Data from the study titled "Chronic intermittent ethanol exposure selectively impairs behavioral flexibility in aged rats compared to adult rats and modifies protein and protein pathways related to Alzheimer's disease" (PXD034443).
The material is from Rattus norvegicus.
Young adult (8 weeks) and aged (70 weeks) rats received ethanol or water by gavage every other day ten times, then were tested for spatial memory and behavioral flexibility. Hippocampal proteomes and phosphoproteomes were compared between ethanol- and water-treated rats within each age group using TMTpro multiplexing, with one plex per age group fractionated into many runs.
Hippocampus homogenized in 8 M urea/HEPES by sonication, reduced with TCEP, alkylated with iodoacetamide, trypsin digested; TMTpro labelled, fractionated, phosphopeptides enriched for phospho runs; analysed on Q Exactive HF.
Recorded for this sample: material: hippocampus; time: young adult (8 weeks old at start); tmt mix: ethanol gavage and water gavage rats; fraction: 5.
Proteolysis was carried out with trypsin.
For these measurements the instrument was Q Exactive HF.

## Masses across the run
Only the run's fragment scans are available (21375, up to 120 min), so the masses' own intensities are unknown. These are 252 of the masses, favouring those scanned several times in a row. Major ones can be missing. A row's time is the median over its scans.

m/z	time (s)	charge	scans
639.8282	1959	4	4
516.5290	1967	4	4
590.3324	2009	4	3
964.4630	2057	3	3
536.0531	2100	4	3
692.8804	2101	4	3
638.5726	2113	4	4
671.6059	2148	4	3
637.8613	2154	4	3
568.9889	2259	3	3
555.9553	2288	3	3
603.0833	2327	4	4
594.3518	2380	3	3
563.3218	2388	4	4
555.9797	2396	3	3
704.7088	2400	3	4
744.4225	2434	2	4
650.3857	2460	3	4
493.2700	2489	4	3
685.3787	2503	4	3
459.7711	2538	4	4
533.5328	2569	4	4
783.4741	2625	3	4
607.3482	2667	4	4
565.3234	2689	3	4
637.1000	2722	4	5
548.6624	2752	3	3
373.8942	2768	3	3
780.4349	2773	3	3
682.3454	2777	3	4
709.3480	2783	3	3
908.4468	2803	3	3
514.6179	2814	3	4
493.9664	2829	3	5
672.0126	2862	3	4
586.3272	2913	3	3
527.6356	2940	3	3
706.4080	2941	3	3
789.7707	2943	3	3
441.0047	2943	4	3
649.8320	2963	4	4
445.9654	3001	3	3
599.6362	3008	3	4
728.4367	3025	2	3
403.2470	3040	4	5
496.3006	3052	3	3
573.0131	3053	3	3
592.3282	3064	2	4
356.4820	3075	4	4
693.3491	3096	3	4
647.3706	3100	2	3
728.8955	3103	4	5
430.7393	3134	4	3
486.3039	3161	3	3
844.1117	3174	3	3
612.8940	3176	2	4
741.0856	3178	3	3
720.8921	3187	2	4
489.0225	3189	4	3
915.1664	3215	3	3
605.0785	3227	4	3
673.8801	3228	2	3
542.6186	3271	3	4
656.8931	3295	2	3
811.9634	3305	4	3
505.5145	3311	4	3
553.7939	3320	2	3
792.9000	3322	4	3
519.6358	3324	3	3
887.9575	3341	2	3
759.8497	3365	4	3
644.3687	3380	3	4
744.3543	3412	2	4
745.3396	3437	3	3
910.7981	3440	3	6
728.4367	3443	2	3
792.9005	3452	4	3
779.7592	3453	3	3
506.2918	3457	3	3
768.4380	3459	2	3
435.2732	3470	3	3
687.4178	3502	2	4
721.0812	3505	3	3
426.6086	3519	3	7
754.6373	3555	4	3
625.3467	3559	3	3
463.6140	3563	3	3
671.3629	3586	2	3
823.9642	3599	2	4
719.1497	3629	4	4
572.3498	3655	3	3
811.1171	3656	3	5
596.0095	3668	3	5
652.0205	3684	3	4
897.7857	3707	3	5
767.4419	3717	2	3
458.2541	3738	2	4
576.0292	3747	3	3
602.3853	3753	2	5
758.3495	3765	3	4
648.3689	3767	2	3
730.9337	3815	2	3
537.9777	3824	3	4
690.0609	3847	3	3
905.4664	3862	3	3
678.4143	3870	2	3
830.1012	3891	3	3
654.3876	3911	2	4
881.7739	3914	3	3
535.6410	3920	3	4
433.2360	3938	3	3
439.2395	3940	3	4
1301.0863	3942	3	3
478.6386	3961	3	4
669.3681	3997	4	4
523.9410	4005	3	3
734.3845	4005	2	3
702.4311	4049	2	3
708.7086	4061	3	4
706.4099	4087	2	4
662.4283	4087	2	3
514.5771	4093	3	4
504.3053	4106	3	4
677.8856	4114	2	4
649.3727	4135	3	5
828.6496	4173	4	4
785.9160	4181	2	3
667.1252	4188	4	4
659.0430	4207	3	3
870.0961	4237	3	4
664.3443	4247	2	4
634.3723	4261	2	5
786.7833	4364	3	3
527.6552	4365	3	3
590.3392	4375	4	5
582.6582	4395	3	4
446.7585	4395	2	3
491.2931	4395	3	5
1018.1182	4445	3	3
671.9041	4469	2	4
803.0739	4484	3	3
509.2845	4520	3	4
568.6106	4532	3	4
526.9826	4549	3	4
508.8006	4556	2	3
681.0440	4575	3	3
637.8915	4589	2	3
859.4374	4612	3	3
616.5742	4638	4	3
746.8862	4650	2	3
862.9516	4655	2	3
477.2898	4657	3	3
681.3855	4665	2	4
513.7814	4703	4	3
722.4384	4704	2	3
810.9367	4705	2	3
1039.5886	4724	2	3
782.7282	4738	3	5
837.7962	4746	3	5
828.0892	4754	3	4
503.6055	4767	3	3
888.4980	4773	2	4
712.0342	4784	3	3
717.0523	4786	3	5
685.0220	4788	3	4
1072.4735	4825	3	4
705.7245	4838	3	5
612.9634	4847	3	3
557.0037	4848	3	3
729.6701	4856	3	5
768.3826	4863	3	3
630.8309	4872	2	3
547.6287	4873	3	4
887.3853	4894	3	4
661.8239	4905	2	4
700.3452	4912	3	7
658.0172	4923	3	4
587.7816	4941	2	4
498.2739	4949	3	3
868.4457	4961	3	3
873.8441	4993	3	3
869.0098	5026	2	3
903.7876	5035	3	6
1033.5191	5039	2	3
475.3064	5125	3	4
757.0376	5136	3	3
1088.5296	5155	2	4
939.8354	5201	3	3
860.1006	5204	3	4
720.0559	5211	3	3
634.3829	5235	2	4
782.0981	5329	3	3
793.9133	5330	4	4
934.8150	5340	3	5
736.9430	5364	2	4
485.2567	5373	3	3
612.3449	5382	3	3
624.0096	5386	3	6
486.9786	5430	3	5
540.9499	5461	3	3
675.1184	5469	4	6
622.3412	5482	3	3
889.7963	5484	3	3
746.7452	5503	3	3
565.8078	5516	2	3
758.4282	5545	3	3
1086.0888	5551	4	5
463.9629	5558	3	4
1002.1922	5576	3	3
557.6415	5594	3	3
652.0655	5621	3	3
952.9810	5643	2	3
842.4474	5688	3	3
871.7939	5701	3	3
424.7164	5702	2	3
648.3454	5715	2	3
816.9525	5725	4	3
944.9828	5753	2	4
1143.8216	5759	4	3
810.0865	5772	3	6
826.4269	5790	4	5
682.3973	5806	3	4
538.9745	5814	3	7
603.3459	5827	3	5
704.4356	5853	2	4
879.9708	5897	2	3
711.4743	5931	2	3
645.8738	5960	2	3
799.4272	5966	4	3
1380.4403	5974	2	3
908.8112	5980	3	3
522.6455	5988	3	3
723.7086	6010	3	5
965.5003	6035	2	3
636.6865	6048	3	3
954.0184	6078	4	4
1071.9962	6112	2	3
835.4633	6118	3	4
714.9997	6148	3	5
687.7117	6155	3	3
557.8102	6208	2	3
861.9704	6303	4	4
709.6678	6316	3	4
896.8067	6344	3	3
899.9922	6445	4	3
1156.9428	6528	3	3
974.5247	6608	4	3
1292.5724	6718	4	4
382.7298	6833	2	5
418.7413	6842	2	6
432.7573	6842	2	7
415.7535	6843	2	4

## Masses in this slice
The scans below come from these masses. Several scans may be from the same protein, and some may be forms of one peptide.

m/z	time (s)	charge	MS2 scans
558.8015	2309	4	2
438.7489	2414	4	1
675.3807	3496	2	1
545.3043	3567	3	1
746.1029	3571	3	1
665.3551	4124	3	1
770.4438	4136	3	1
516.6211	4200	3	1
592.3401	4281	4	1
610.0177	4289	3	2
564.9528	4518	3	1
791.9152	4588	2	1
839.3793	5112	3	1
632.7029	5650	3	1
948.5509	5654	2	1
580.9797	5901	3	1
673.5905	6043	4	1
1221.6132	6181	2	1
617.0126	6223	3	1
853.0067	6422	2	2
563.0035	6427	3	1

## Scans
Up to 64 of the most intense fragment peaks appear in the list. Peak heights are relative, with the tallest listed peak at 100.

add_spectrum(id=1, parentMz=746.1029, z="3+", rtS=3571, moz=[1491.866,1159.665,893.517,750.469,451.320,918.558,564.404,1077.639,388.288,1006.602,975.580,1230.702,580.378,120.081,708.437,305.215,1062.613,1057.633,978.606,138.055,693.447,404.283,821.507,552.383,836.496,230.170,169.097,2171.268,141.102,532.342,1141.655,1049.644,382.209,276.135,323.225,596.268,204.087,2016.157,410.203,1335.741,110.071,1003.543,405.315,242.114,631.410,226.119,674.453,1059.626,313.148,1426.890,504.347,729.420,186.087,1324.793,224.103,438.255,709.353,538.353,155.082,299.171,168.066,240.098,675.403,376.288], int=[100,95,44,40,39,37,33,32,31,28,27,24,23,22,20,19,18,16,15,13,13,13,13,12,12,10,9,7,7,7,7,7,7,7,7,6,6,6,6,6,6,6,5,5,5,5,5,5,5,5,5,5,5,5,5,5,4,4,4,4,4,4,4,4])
Rank 1: K(tmtpro)FQQGIAPSGPAGELK(tmtpro) (confidence 98%)
Source protein: Nucleobindin-2 (Nucb2, Q9JI85)
Marked peaks: 120.081 Imm-F, 141.102 AP-CO internal, 155.082 GP internal, 169.097 AP internal, 186.087 QG internal, 224.103 PSG-H2O internal, 226.119 GPA internal, 242.114 PSG internal, 276.135 FQ internal, 299.171 QGI internal, 305.215 tag ion, 405.315 a1, 410.203 PSGPA internal, 438.255 b5-H2O++, 451.320 y1, 552.383 a2, 564.404 y2, 580.378 b2, 693.447 y3, 708.437 b3, 750.469 y4, 821.507 y5, 836.496 b4, 893.517 b5, 918.558 y6, 975.580 y7, 978.606 a6, 1006.602 b6, 1049.644 a7, 1059.626 b7-H2O, 1062.613 y8, 1077.639 b7, 1141.655 y9-H2O, 1159.665 y9, 1230.702 y10

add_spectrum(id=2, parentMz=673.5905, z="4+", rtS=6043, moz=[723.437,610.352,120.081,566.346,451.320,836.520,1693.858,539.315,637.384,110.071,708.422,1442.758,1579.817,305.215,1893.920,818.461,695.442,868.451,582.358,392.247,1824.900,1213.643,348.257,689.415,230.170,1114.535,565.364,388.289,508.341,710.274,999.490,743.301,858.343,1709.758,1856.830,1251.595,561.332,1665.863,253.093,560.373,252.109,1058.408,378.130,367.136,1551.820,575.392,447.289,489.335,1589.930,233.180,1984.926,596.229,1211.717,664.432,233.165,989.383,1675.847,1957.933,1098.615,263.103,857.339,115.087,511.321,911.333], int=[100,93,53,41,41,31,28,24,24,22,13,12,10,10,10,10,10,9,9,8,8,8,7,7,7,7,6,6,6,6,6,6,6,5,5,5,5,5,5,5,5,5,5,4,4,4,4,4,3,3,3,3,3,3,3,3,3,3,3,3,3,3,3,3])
Rank 1: (tmtpro)-SFALLFDDIDHNMC(cam)AADK(tmtpro) (confidence 99%)
Source protein: Protein O-GlcNAcase (Oga, Q8VIJ5)
Marked peaks: 110.071 Imm-H, 120.081 Imm-F, 252.109 HN internal, 253.093 DH internal, 263.103 FD internal, 305.215 tag ion, 367.136 DHN internal, 378.130 FDD internal, 392.247 b1, 451.320 y1, 511.321 a2, 539.315 b2, 566.346 y2, 582.358 a3, 610.352 b3, 637.384 y3, 695.442 a4, 708.422 y4, 723.437 b4, 836.520 b5, 868.451 y5, 999.490 y6, 1098.615 b7, 1213.643 b8

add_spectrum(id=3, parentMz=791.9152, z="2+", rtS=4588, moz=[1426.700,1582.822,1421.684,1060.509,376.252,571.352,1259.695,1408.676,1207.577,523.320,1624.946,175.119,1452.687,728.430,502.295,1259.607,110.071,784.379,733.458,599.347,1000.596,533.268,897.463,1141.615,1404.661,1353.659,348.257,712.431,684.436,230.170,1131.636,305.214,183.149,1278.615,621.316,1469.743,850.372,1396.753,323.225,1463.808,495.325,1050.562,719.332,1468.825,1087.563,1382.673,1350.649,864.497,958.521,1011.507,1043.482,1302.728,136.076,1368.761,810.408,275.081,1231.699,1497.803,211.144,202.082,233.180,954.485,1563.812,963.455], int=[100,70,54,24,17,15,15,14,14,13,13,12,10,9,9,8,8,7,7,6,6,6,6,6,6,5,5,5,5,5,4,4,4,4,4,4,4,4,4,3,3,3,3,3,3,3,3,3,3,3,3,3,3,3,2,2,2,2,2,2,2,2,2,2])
Rank 1: (tmtpro)-AFPLMGETQER (confidence 99%)
Source protein: Pleckstrin and Sec7 domain containing 2 (Psd2, A0ABK0L6K1)
Marked peaks: 175.119 y1, 305.214 tag ion, 348.257 a1, 376.252 b1, 495.325 a2, 523.320 b2, 533.268 y4, 719.332 y6, 733.458 b4, 850.372 y7, 864.497 b5, 963.455 y8, 1043.482 y9-NH3, 1050.562 b7, 1060.509 y9, 1207.577 y10, 1582.822 parent

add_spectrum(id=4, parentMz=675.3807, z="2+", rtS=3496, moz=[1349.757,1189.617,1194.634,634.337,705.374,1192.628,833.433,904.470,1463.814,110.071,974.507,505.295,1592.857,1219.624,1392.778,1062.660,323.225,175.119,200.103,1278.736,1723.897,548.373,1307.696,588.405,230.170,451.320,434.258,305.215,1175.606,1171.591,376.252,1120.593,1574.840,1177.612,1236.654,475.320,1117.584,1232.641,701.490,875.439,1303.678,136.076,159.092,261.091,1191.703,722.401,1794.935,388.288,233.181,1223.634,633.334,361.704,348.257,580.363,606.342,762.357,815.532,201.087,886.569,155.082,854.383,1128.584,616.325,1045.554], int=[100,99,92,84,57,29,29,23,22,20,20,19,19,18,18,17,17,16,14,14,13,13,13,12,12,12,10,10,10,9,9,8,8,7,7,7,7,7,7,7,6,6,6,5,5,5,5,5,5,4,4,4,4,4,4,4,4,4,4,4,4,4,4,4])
Rank 1: (tmtpro)-AVLINAC(cam)ER (confidence 90%)
Source protein: Transmembrane protein 59-like (Tmem59l, Q5HZE8)
Marked peaks: 175.119 y1, 305.215 tag ion, 348.257 a1, 376.252 b1, 475.320 b2, 588.405 b3, 701.490 b4, 762.357 y6, 815.532 b5, 875.439 y7, 886.569 b6, 974.507 y8, 1349.757 parent

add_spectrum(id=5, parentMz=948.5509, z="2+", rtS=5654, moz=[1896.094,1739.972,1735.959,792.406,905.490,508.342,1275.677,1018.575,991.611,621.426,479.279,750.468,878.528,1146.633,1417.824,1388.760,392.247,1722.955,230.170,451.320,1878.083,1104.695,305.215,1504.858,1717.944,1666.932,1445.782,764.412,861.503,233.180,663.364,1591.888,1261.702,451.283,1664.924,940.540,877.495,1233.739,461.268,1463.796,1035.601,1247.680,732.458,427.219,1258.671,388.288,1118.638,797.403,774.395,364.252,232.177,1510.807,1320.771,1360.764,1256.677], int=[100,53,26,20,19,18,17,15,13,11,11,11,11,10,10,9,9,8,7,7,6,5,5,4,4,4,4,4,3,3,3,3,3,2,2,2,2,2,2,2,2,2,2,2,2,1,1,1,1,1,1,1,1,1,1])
Rank 1: (tmtpro)-SSPSEILQELGK(tmtpro) (confidence 99%)
Source protein: Glutaminase kidney isoform, mitochondrial (Gls, P13264)
Marked peaks: 305.215 tag ion, 364.252 a1, 392.247 b1, 427.219 PSEI internal, 451.283 a2, 451.320 y1, 461.268 b2-H2O, 479.279 b2, 508.342 y2, 621.426 y3, 663.364 b4, 732.458 y4-H2O, 750.468 y4, 764.412 a5, 774.395 b5-H2O, 792.406 b5, 861.503 y5-NH3, 877.495 a6, 878.528 y5, 905.490 b6, 991.611 y6, 1018.575 b7, 1104.695 y7, 1118.638 a8, 1146.633 b8, 1233.739 y8, 1247.680 a9, 1275.677 b9, 1320.771 y9, 1360.764 a10, 1388.760 b10, 1417.824 y10, 1445.782 b11, 1504.858 y11, 1896.094 parent

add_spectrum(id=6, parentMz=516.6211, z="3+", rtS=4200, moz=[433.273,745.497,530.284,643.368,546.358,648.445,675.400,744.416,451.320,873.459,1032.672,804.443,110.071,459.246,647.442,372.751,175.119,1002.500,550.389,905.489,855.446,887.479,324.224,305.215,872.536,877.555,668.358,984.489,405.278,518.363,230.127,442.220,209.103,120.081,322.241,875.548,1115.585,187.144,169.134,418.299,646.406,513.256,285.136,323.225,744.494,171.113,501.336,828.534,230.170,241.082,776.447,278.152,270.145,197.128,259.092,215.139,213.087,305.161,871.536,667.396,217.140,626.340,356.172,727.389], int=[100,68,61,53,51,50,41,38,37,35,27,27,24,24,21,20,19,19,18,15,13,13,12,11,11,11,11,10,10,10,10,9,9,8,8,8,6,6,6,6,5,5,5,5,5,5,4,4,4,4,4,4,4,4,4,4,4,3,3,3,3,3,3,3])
Rank 1: (tmtpro)-QIEETLAHFR (confidence 99%)
Source protein: Hexokinase-1 (Hk1, P05708)
Marked peaks: 110.071 Imm-H, 120.081 Imm-F, 175.119 y1, 187.144 TL-CO internal, 197.128 TL-H2O internal, 209.103 AH internal, 215.139 TL internal, 230.127 y3++, 241.082 EE-H2O internal, 259.092 EE internal, 285.136 HF internal, 305.161 y2-NH3, 305.215 tag ion, 356.172 AHF internal, 405.278 a1, 433.273 b1, 442.220 y3-NH3, 459.246 y3, 513.256 y4-NH3, 518.363 a2, 530.284 y4, 546.358 b2, 626.340 y5-NH3, 643.368 y5, 675.400 b3, 727.389 y6-NH3, 744.416 y6, 776.447 a4, 804.443 b4, 855.446 y7-H2O, 873.459 y7, 887.479 b5-H2O, 905.489 b5, 984.489 y8-H2O, 1002.500 y8, 1115.585 y9

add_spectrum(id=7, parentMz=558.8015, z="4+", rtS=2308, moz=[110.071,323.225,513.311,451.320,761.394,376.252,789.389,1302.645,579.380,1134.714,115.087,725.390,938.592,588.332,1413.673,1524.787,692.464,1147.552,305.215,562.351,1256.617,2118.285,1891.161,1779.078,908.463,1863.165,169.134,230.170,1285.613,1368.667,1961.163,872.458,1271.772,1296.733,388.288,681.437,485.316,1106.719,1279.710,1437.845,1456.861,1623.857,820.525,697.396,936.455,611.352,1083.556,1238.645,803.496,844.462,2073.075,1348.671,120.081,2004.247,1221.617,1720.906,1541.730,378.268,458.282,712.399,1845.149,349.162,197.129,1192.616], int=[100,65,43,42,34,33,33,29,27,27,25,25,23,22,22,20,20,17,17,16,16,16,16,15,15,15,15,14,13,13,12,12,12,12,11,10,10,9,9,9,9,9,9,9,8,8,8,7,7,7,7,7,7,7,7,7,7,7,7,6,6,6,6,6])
Rank 1: (tmtpro)-AM(ox)EHFPNHQQLQK(tmtpro) (confidence 99%)
Source protein: Zyg-11 family member B, cell cycle regulator (Zyg11b, F1M8P2)
Marked peaks: 110.071 Imm-H, 120.081 Imm-F, 305.215 tag ion, 349.162 PNH internal, 376.252 b1, 451.320 y1, 562.351 y2-NH3, 579.380 y2, 588.332 b3-CH4SO, 692.464 y3, 725.390 b4-CH4SO, 761.394 a4, 789.389 b4, 803.496 y4-NH3, 820.525 y4, 872.458 b5-CH4SO, 908.463 a5, 936.455 b5, 1083.556 b7-CH4SO, 1147.552 b7, 1279.710 y8-NH3, 1296.733 y8, 1348.671 b9-CH4SO

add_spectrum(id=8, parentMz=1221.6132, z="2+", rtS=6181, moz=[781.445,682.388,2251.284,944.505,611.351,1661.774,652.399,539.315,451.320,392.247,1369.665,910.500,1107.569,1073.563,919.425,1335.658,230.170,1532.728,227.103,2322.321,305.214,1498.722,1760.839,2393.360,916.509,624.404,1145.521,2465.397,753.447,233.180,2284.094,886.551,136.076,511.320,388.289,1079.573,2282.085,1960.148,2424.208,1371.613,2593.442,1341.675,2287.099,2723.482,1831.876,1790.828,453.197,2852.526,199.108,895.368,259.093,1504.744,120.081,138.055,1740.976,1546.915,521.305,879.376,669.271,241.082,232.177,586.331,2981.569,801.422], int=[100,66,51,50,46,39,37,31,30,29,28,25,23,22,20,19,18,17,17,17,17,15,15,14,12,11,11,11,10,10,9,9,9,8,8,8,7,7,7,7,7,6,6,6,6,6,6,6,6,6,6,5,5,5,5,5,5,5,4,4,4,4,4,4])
Rank 1: (tmtpro)-SFLEYYDFYEVAC(cam)K(tmtpro) (confidence 99%)
Source protein: Ubiquitin-conjugating enzyme E2 Z (Ube2z, Q3B7D1)
Marked peaks: 120.081 Imm-F, 136.076 Imm-Y, 305.214 tag ion, 392.247 b1, 451.320 y1, 511.320 a2, 521.305 b2-H2O, 539.315 b2, 611.351 y2, 624.404 a3, 652.399 b3, 682.388 y3, 753.447 a4, 781.445 b4, 910.500 y5, 916.509 a5, 944.505 b5, 1073.563 y6, 1079.573 a6, 1107.569 b6, 1335.658 y8, 1341.675 a8, 1369.665 b8, 1498.722 y9, 1532.728 b9, 1661.774 b10, 1760.839 b11, 1790.828 y11, 1831.876 b12

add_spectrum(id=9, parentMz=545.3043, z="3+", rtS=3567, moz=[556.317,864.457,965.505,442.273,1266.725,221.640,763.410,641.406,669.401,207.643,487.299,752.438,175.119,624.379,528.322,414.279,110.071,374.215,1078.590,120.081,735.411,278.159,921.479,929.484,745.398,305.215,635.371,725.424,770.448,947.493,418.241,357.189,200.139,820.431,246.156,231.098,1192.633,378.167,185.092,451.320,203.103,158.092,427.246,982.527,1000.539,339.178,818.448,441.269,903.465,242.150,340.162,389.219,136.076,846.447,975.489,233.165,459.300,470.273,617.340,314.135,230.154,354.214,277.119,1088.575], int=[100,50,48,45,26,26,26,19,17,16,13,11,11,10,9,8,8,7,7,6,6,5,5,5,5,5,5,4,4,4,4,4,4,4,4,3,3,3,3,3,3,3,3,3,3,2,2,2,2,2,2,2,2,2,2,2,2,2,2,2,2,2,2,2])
Rank 1: (tmtpro)-HNLTTEFLQAR (confidence 99%)
Source protein: Chloride channel protein (Clcn6, A6IU39)
Marked peaks: 110.071 Imm-H, 120.081 Imm-F, 158.092 y1-NH3, 175.119 y1, 185.092 TT-H2O internal, 203.103 TT internal, 221.640 b1++, 231.098 TE internal, 242.150 LQ internal, 246.156 y2, 277.119 EF internal, 305.215 tag ion, 357.189 y3-NH3, 374.215 y3, 378.167 TEF internal, 389.219 FLQ internal, 414.279 a1, 427.246 b5-H2O++, 442.273 b1, 470.273 y4-NH3, 487.299 y4, 528.322 a2, 556.317 b2, 617.340 y5-NH3, 641.406 a3, 669.401 b3, 745.398 y6-H2O, 752.438 b4-H2O, 763.410 y6, 770.448 b4, 846.447 y7-H2O, 864.457 y7, 947.493 y8-H2O, 965.505 y8, 982.527 b6-H2O, 1000.539 b6, 1078.590 y9, 1192.633 y10

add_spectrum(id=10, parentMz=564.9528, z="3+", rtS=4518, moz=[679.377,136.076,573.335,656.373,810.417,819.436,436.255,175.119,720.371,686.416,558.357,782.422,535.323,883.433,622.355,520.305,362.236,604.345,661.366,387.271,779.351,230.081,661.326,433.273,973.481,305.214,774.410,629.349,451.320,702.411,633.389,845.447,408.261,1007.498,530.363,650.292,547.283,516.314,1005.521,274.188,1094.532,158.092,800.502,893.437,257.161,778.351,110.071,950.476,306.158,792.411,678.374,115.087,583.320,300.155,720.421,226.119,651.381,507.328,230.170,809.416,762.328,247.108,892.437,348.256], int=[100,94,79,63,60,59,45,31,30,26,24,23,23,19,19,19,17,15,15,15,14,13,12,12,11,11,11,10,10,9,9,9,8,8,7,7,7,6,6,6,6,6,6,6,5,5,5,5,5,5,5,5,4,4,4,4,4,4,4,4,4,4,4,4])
Rank 1: (tmtpro)-MVSGMYM(ox)GELVR (confidence 99%)
Source protein: Hexokinase-1 (Hk1, P05708)
Marked peaks: 136.076 Imm-Y, 158.092 y1-NH3, 175.119 y1, 257.161 y2-NH3, 274.188 y2, 300.155 GEL internal, 305.214 tag ion, 387.271 y3, 408.261 a1, 436.255 b1, 507.328 a2, 516.314 y4, 535.323 b2, 573.335 y5, 604.345 b3-H2O, 622.355 b3, 651.381 a4, 656.373 y6-CH4SO, 661.366 b4-H2O, 679.377 b4, 720.371 y6, 782.422 a5, 792.411 b5-H2O, 810.417 b5, 819.436 y7-CH4SO, 883.433 y7, 950.476 y8-CH4SO, 973.481 b6, 1007.498 y9-CH4SO, 1094.532 y10-CH4SO
Probable second peptide in the scan: (tmtpro)-SQLSQALNGLSDR (3+, m/z 564.98): 520.305 b2, 547.283 y5, 633.389 b3, 661.326 y6, 720.421 b4, 774.410 y7, 845.447 y8

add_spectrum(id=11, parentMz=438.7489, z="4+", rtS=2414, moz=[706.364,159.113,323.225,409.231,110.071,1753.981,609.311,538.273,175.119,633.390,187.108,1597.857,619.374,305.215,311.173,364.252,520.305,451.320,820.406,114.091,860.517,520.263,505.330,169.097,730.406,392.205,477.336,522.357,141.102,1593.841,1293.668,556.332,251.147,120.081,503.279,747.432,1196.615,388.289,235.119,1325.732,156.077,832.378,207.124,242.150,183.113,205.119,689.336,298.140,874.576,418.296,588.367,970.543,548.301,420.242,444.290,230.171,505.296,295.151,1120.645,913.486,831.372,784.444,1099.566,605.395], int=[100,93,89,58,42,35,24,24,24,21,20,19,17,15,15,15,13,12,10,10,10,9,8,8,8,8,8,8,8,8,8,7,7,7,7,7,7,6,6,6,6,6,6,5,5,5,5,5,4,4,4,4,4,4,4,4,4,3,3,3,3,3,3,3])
Rank 1: (tmtpro)-SVLQSINPAEPHR (confidence 95%)
Source protein: Semaphorin-7A (Sema7a, A6J4Y5)
Marked peaks: 110.071 Imm-H, 175.119 y1, 205.119 y3++, 295.151 y2-NH3, 298.140 PAE internal, 305.215 tag ion, 364.252 a1, 392.205 y3-NH3, 409.231 y3, 520.263 y4-H2O, 538.273 y4, 609.311 y5, 689.336 y6-NH3, 706.364 y6, 820.406 y7, 1325.732 b10-H2O

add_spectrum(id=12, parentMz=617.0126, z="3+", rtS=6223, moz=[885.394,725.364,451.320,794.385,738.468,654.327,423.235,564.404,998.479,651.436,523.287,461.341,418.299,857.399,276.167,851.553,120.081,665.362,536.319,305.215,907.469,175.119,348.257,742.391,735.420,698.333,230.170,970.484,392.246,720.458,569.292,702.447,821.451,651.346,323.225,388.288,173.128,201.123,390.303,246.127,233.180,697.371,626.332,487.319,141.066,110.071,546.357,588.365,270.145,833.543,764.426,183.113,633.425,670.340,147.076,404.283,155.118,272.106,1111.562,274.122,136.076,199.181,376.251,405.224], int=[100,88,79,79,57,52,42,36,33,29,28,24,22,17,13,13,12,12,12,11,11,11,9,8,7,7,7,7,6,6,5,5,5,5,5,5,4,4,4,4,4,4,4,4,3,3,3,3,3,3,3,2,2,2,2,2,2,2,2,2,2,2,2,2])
Rank 1: (tmtpro)-SMMAC(cam)LLSSLK(tmtpro) (confidence 99%)
Source protein: Protein O-GlcNAcase (Oga, Q8VIJ5)
Marked peaks: 173.128 LS-CO internal, 183.113 LS-H2O internal, 201.123 LS internal, 246.127 C(cam)L-CO internal, 274.122 C(cam)L internal, 305.215 tag ion, 392.246 b1, 451.320 y1, 523.287 b2, 564.404 y2, 626.332 a3, 633.425 y3-H2O, 651.436 y3, 654.327 b3, 697.371 a4, 720.458 y4-H2O, 725.364 b4, 738.468 y4, 833.543 y5-H2O, 851.553 y5, 857.399 a5, 885.394 b5, 970.484 a6, 998.479 b6, 1111.562 b7

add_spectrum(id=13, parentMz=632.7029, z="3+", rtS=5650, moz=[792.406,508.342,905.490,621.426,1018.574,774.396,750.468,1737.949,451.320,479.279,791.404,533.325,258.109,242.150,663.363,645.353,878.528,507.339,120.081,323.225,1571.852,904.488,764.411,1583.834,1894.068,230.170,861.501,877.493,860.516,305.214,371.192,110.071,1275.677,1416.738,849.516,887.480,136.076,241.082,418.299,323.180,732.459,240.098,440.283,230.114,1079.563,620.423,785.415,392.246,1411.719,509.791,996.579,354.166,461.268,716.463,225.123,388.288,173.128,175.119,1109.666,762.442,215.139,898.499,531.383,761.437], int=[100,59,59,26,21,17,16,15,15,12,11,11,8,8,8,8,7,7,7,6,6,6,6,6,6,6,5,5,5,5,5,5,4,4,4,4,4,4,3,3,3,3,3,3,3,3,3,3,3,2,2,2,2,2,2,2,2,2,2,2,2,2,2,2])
Same neutral mass as scan 5, at another charge and at about the same time. The peaks in common include scan 5's b6, b7, b9, y1, y2, y3, y4 and y5.
Rank 1: (tmtpro)-SSPSEILQELGK(tmtpro) (confidence 99%)
Source protein: Glutaminase kidney isoform, mitochondrial (Gls, P13264)
Marked peaks: 230.114 QE-CO internal, 240.098 QE-H2O internal, 242.150 LQ internal, 258.109 QE internal, 305.214 tag ion, 371.192 LQE internal, 392.246 b1, 451.320 y1, 461.268 b2-H2O, 479.279 b2, 508.342 y2, 621.426 y3, 645.353 b4-H2O, 663.363 b4, 732.459 y4-H2O, 750.468 y4, 764.411 a5, 774.396 b5-H2O, 792.406 b5, 860.516 y5-H2O, 861.501 y5-NH3, 877.493 a6, 878.528 y5, 887.480 b6-H2O, 905.490 b6, 1018.574 b7, 1275.677 b9

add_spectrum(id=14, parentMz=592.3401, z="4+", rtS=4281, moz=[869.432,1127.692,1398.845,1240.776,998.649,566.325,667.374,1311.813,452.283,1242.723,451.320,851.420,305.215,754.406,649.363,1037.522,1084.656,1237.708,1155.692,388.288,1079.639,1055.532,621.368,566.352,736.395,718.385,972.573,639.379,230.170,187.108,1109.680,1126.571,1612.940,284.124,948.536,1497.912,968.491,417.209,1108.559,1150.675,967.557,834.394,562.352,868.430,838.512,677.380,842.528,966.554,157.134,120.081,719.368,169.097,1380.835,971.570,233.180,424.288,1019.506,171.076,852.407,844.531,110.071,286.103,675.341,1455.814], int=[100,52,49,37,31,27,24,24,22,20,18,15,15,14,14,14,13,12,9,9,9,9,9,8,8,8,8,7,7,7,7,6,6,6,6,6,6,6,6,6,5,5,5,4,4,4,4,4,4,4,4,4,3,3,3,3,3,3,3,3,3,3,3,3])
Rank 1: (tmtpro)-FNTSDVSAIEK(tmtpro)DK(tmtpro) (confidence 99%)
Source protein: Hexokinase-1 (Hk1, P05708)
Marked peaks: 120.081 Imm-F, 169.097 VS-H2O internal, 187.108 VS internal, 305.215 tag ion, 424.288 a1, 451.320 y1, 452.283 b1, 562.352 EK(tmtpro) internal, 566.325 b2, 566.352 y2, 639.379 a3, 649.363 b3-H2O, 667.374 b3, 677.380 EK(tmtpro)D internal, 736.395 b4-H2O, 754.406 b4, 851.420 b5-H2O, 852.407 b5-NH3, 869.432 b5, 998.649 y3, 1037.522 b7-H2O, 1055.532 b7, 1108.559 b8-H2O, 1109.680 y4-H2O, 1126.571 b8, 1127.692 y4, 1240.776 y5, 1311.813 y6, 1380.835 y7-H2O, 1398.845 y7, 1497.912 y8, 1612.940 y9

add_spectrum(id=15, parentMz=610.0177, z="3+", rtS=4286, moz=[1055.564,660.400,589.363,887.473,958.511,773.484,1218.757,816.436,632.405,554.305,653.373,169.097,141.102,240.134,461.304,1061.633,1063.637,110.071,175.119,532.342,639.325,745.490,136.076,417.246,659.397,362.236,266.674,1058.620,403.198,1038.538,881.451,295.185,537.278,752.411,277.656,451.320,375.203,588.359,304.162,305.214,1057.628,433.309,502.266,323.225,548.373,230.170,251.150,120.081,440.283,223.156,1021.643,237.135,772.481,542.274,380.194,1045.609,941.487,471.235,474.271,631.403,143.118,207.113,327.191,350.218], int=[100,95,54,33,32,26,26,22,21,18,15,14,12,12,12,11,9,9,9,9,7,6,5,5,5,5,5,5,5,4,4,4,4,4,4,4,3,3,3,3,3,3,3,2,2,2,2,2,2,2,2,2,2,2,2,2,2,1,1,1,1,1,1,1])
Rank 1: (tmtpro)-GVAGAIPAAYVHIER (confidence 99%)
Source protein: CDP-diacylglycerol--glycerol-3-phosphate 3-phosphatidyltransferase (Pgs1, A6HL41)
Marked peaks: 110.071 Imm-H, 136.076 Imm-Y, 141.102 PA-CO internal, 169.097 PA internal, 175.119 y1, 223.156 HI-CO internal, 237.135 VH internal, 240.134 PAA internal, 251.150 HI internal, 277.656 y4++, 304.162 y2, 305.214 tag ion, 327.191 y5++, 350.218 VHI internal, 362.236 b1, 380.194 HIE internal, 403.198 PAAY internal, 417.246 y3, 433.309 a2, 461.304 b2, 471.235 AYVH internal, 502.266 PAAYV internal, 532.342 b3, 537.278 y4-NH3, 554.305 y4, 589.363 b4, 632.405 a5, 639.325 PAAYVH internal, 653.373 y5, 660.400 b5, 745.490 a6, 773.484 b6, 816.436 y6, 887.473 y7, 941.487 y8-NH3, 958.511 y8, 1038.538 y9-NH3, 1055.564 y9

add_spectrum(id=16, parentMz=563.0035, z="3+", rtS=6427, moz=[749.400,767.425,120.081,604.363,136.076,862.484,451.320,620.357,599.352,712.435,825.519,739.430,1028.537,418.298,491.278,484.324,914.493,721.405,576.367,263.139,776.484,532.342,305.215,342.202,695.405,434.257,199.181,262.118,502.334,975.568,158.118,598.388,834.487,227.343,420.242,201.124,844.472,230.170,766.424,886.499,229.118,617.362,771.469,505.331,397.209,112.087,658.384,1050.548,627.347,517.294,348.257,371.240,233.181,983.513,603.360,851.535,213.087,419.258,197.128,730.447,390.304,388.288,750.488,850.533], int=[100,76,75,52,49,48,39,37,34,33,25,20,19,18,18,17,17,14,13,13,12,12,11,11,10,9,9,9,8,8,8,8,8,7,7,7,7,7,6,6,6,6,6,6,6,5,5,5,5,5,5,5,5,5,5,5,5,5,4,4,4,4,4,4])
Rank 1: no reliable match

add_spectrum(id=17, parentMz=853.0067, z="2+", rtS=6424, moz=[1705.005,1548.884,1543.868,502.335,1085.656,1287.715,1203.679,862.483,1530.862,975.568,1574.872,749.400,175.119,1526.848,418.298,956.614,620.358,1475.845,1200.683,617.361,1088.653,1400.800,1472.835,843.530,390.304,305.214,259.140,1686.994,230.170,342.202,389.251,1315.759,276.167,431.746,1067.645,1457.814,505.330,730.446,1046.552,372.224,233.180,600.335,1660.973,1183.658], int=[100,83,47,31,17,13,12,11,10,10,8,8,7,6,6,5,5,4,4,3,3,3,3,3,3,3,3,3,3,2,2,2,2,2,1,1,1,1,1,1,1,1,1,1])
Rank 1: (tmtpro)-LSDEILIDILTR (confidence 99%)
Source protein: Hexokinase-1 (Hk1, P05708)
Marked peaks: 175.119 y1, 259.140 y2-NH3, 276.167 y2, 305.214 tag ion, 342.202 LID internal, 372.224 y3-NH3, 389.251 y3, 390.304 a1, 418.298 b1, 502.335 y4, 505.330 b2, 600.335 y5-NH3, 617.361 y5, 620.358 b3, 730.446 y6, 749.400 b4, 843.530 y7, 862.483 b5, 956.614 y8, 975.568 b6, 1067.645 y9-H2O, 1085.656 y9, 1088.653 b7, 1183.658 y10-NH3, 1200.683 y10, 1203.679 b8, 1287.715 y11, 1705.005 parent

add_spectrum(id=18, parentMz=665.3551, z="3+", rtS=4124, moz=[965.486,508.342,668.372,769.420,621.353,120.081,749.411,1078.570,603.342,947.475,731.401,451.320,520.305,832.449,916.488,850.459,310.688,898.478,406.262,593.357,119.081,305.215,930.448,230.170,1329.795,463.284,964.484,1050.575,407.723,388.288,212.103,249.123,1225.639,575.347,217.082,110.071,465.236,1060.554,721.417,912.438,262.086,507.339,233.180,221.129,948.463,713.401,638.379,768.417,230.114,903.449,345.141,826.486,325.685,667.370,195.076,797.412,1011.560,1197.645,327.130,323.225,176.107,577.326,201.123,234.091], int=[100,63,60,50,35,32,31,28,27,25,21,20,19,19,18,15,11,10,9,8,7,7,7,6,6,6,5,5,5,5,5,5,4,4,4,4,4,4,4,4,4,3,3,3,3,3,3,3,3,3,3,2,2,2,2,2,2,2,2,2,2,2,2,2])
Rank 1: (tmtpro)-TGGTQTDLFTC(cam)GK(tmtpro) (confidence 99%)
Source protein: Transcription elongation factor A protein 1 (Tcea1, Q4KLL0)
Marked peaks: 120.081 Imm-F, 212.103 TQ-H2O internal, 217.082 TD internal, 221.129 FT-CO internal, 230.114 TQ internal, 234.091 TC(cam)-CO internal, 249.123 FT internal, 262.086 TC(cam) internal, 305.215 tag ion, 327.130 QTD-H2O internal, 345.141 QTD internal, 406.262 b1, 451.320 y1, 463.284 b2, 508.342 y2, 520.305 b3, 593.357 a4, 603.342 b4-H2O, 621.353 b4, 668.372 y3, 721.417 a5, 731.401 b5-H2O, 749.411 b5, 769.420 y4, 832.449 b6-H2O, 850.459 b6, 898.478 y5-H2O, 916.488 y5, 947.475 b7-H2O, 948.463 b7-NH3, 965.486 b7, 1011.560 y6-H2O, 1050.575 a8, 1060.554 b8-H2O, 1078.570 b8, 1197.645 a9, 1225.639 b9

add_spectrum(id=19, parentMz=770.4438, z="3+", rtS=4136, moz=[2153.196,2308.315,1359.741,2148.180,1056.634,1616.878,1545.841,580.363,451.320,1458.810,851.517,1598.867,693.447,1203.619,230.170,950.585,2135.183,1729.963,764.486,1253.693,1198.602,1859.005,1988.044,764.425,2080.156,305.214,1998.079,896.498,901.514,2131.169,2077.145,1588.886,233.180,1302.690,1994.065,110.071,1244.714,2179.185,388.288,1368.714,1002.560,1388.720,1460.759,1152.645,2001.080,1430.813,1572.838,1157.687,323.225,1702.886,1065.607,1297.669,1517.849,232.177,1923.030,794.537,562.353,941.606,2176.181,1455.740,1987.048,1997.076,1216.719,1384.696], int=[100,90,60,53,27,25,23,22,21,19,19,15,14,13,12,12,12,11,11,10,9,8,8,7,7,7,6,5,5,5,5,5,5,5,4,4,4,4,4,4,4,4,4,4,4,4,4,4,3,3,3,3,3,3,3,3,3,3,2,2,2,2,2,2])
Rank 1: (tmtpro)-GK(tmtpro)FN(deam)TSDVSAIEK(tmtpro) (confidence 99%)
Source protein: Hexokinase-1 (Hk1, P05708)
Marked peaks: 305.214 tag ion, 451.320 y1, 562.353 y2-H2O, 580.363 y2, 693.447 y3, 764.486 y4, 794.537 b2, 851.517 y5, 941.606 b3, 950.585 y6, 1056.634 b4, 1065.607 y7, 1152.645 y8, 1157.687 b5, 1216.719 a6, 1244.714 b6, 1253.693 y9, 1359.741 b7, 1368.714 y10, 1430.813 a8, 1458.810 b8, 1517.849 a9, 1545.841 b9, 1588.886 a10, 1598.867 b10-H2O, 1616.878 b10, 1729.963 b11, 1859.005 b12

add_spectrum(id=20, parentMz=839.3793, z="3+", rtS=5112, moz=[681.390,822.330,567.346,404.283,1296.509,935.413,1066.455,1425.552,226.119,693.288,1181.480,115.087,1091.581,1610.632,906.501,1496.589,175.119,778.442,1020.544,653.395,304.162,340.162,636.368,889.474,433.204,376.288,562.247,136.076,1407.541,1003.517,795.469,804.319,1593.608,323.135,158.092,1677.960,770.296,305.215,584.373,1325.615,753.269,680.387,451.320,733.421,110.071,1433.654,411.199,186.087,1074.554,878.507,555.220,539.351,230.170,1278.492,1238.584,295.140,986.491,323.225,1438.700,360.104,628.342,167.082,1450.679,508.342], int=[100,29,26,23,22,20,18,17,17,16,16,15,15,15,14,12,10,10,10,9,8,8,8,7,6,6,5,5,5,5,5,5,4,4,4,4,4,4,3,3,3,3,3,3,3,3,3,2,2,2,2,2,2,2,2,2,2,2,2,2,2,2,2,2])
Rank 1: (tmtpro)-VYNPQNAEDDMIEMEEER (confidence 99%)
Source protein: Nucleobindin-2 (Nucb2, Q9JI85)
Marked peaks: 136.076 Imm-Y, 158.092 y1-NH3, 175.119 y1, 186.087 NA internal, 226.119 PQ internal, 304.162 y2, 305.215 tag ion, 340.162 NPQ internal, 360.104 EDD internal, 376.288 a1, 404.283 b1, 411.199 PQNA internal, 433.204 y3, 539.351 a2, 562.247 y4, 567.346 b2, 653.395 a3, 681.390 b3, 693.288 y5, 778.442 b4, 804.319 y6-H2O, 822.330 y6, 878.507 a5, 889.474 b5-NH3, 906.501 b5, 935.413 y7, 1003.517 b6-NH3, 1020.544 b6, 1066.455 y8, 1074.554 b7-NH3, 1091.581 b7, 1181.480 y9, 1278.492 y10-H2O, 1296.509 y10, 1407.541 y11-H2O, 1425.552 y11, 1433.654 b10-NH3, 1450.679 b10, 1496.589 y12, 1593.608 y13-NH3, 1610.632 y13

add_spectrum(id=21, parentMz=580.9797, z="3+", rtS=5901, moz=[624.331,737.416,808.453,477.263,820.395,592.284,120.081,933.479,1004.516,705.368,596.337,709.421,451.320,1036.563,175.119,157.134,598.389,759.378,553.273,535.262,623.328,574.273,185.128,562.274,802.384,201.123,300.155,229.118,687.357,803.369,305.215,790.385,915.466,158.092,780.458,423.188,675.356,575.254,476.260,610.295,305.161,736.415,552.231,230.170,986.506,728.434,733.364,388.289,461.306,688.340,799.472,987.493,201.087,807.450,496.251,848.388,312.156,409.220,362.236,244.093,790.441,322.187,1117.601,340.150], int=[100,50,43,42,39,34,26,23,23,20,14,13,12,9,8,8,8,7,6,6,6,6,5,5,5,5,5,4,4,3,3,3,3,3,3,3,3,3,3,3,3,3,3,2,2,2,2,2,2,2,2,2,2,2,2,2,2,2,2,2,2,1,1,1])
Rank 1: not identified

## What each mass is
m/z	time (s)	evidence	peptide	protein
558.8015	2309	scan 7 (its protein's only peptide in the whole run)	(tmtpro)-AM(ox)EHFPNHQQLQK(tmtpro)	Zyg11b (rests on one peptide)
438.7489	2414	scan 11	(tmtpro)-SVLQSINPAEPHR	Sema7a
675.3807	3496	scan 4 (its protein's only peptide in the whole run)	(tmtpro)-AVLINAC(cam)ER	Tmem59l (rests on one peptide)
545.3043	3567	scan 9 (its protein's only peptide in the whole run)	(tmtpro)-HNLTTEFLQAR	Clcn6 (rests on one peptide)
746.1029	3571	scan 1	K(tmtpro)FQQGIAPSGPAGELK(tmtpro)	Nucb2
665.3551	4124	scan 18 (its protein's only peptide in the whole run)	(tmtpro)-TGGTQTDLFTC(cam)GK(tmtpro)	Tcea1 (rests on one peptide)
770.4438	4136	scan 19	(tmtpro)-GK(tmtpro)FN(deam)TSDVSAIEK(tmtpro)	Hk1
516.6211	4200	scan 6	(tmtpro)-QIEETLAHFR	Hk1
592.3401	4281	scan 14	(tmtpro)-FNTSDVSAIEK(tmtpro)DK(tmtpro)	Hk1
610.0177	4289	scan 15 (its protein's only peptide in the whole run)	(tmtpro)-GVAGAIPAAYVHIER	Pgs1 (rests on one peptide)
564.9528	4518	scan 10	(tmtpro)-MVSGMYM(ox)GELVR	Hk1
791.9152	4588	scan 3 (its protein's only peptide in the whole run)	(tmtpro)-AFPLMGETQER	Psd2 (rests on one peptide)
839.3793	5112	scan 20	(tmtpro)-VYNPQNAEDDMIEMEEER	Nucb2
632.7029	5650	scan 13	(tmtpro)-SSPSEILQELGK(tmtpro)	Gls
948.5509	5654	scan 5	(tmtpro)-SSPSEILQELGK(tmtpro)	Gls
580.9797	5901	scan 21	unassigned	-
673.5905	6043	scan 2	(tmtpro)-SFALLFDDIDHNMC(cam)AADK(tmtpro)	Oga
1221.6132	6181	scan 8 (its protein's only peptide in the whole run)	(tmtpro)-SFLEYYDFYEVAC(cam)K(tmtpro)	Ube2z (rests on one peptide)
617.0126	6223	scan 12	(tmtpro)-SMMAC(cam)LLSSLK(tmtpro)	Oga
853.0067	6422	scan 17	(tmtpro)-LSDEILIDILTR	Hk1
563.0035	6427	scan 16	unassigned	-

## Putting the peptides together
- Scans 1 and 20: 2 peptides of Nucleobindin-2 (Nucb2, Q9JI85). These scans cover residues 277-294 and 400-415 of its 420 residues.
- Scans 2 and 12: 2 peptides of Protein O-GlcNAcase (Oga, Q8VIJ5). These scans cover residues 168-185 and 859-869 of its 916 residues.
- Scans 6, 10, 14, 17 and 19: 5 peptides of Hexokinase-1 (Hk1, P05708). These scans cover residues 31-42, 296-307, 332-346 and 469-478 of its 918 residues.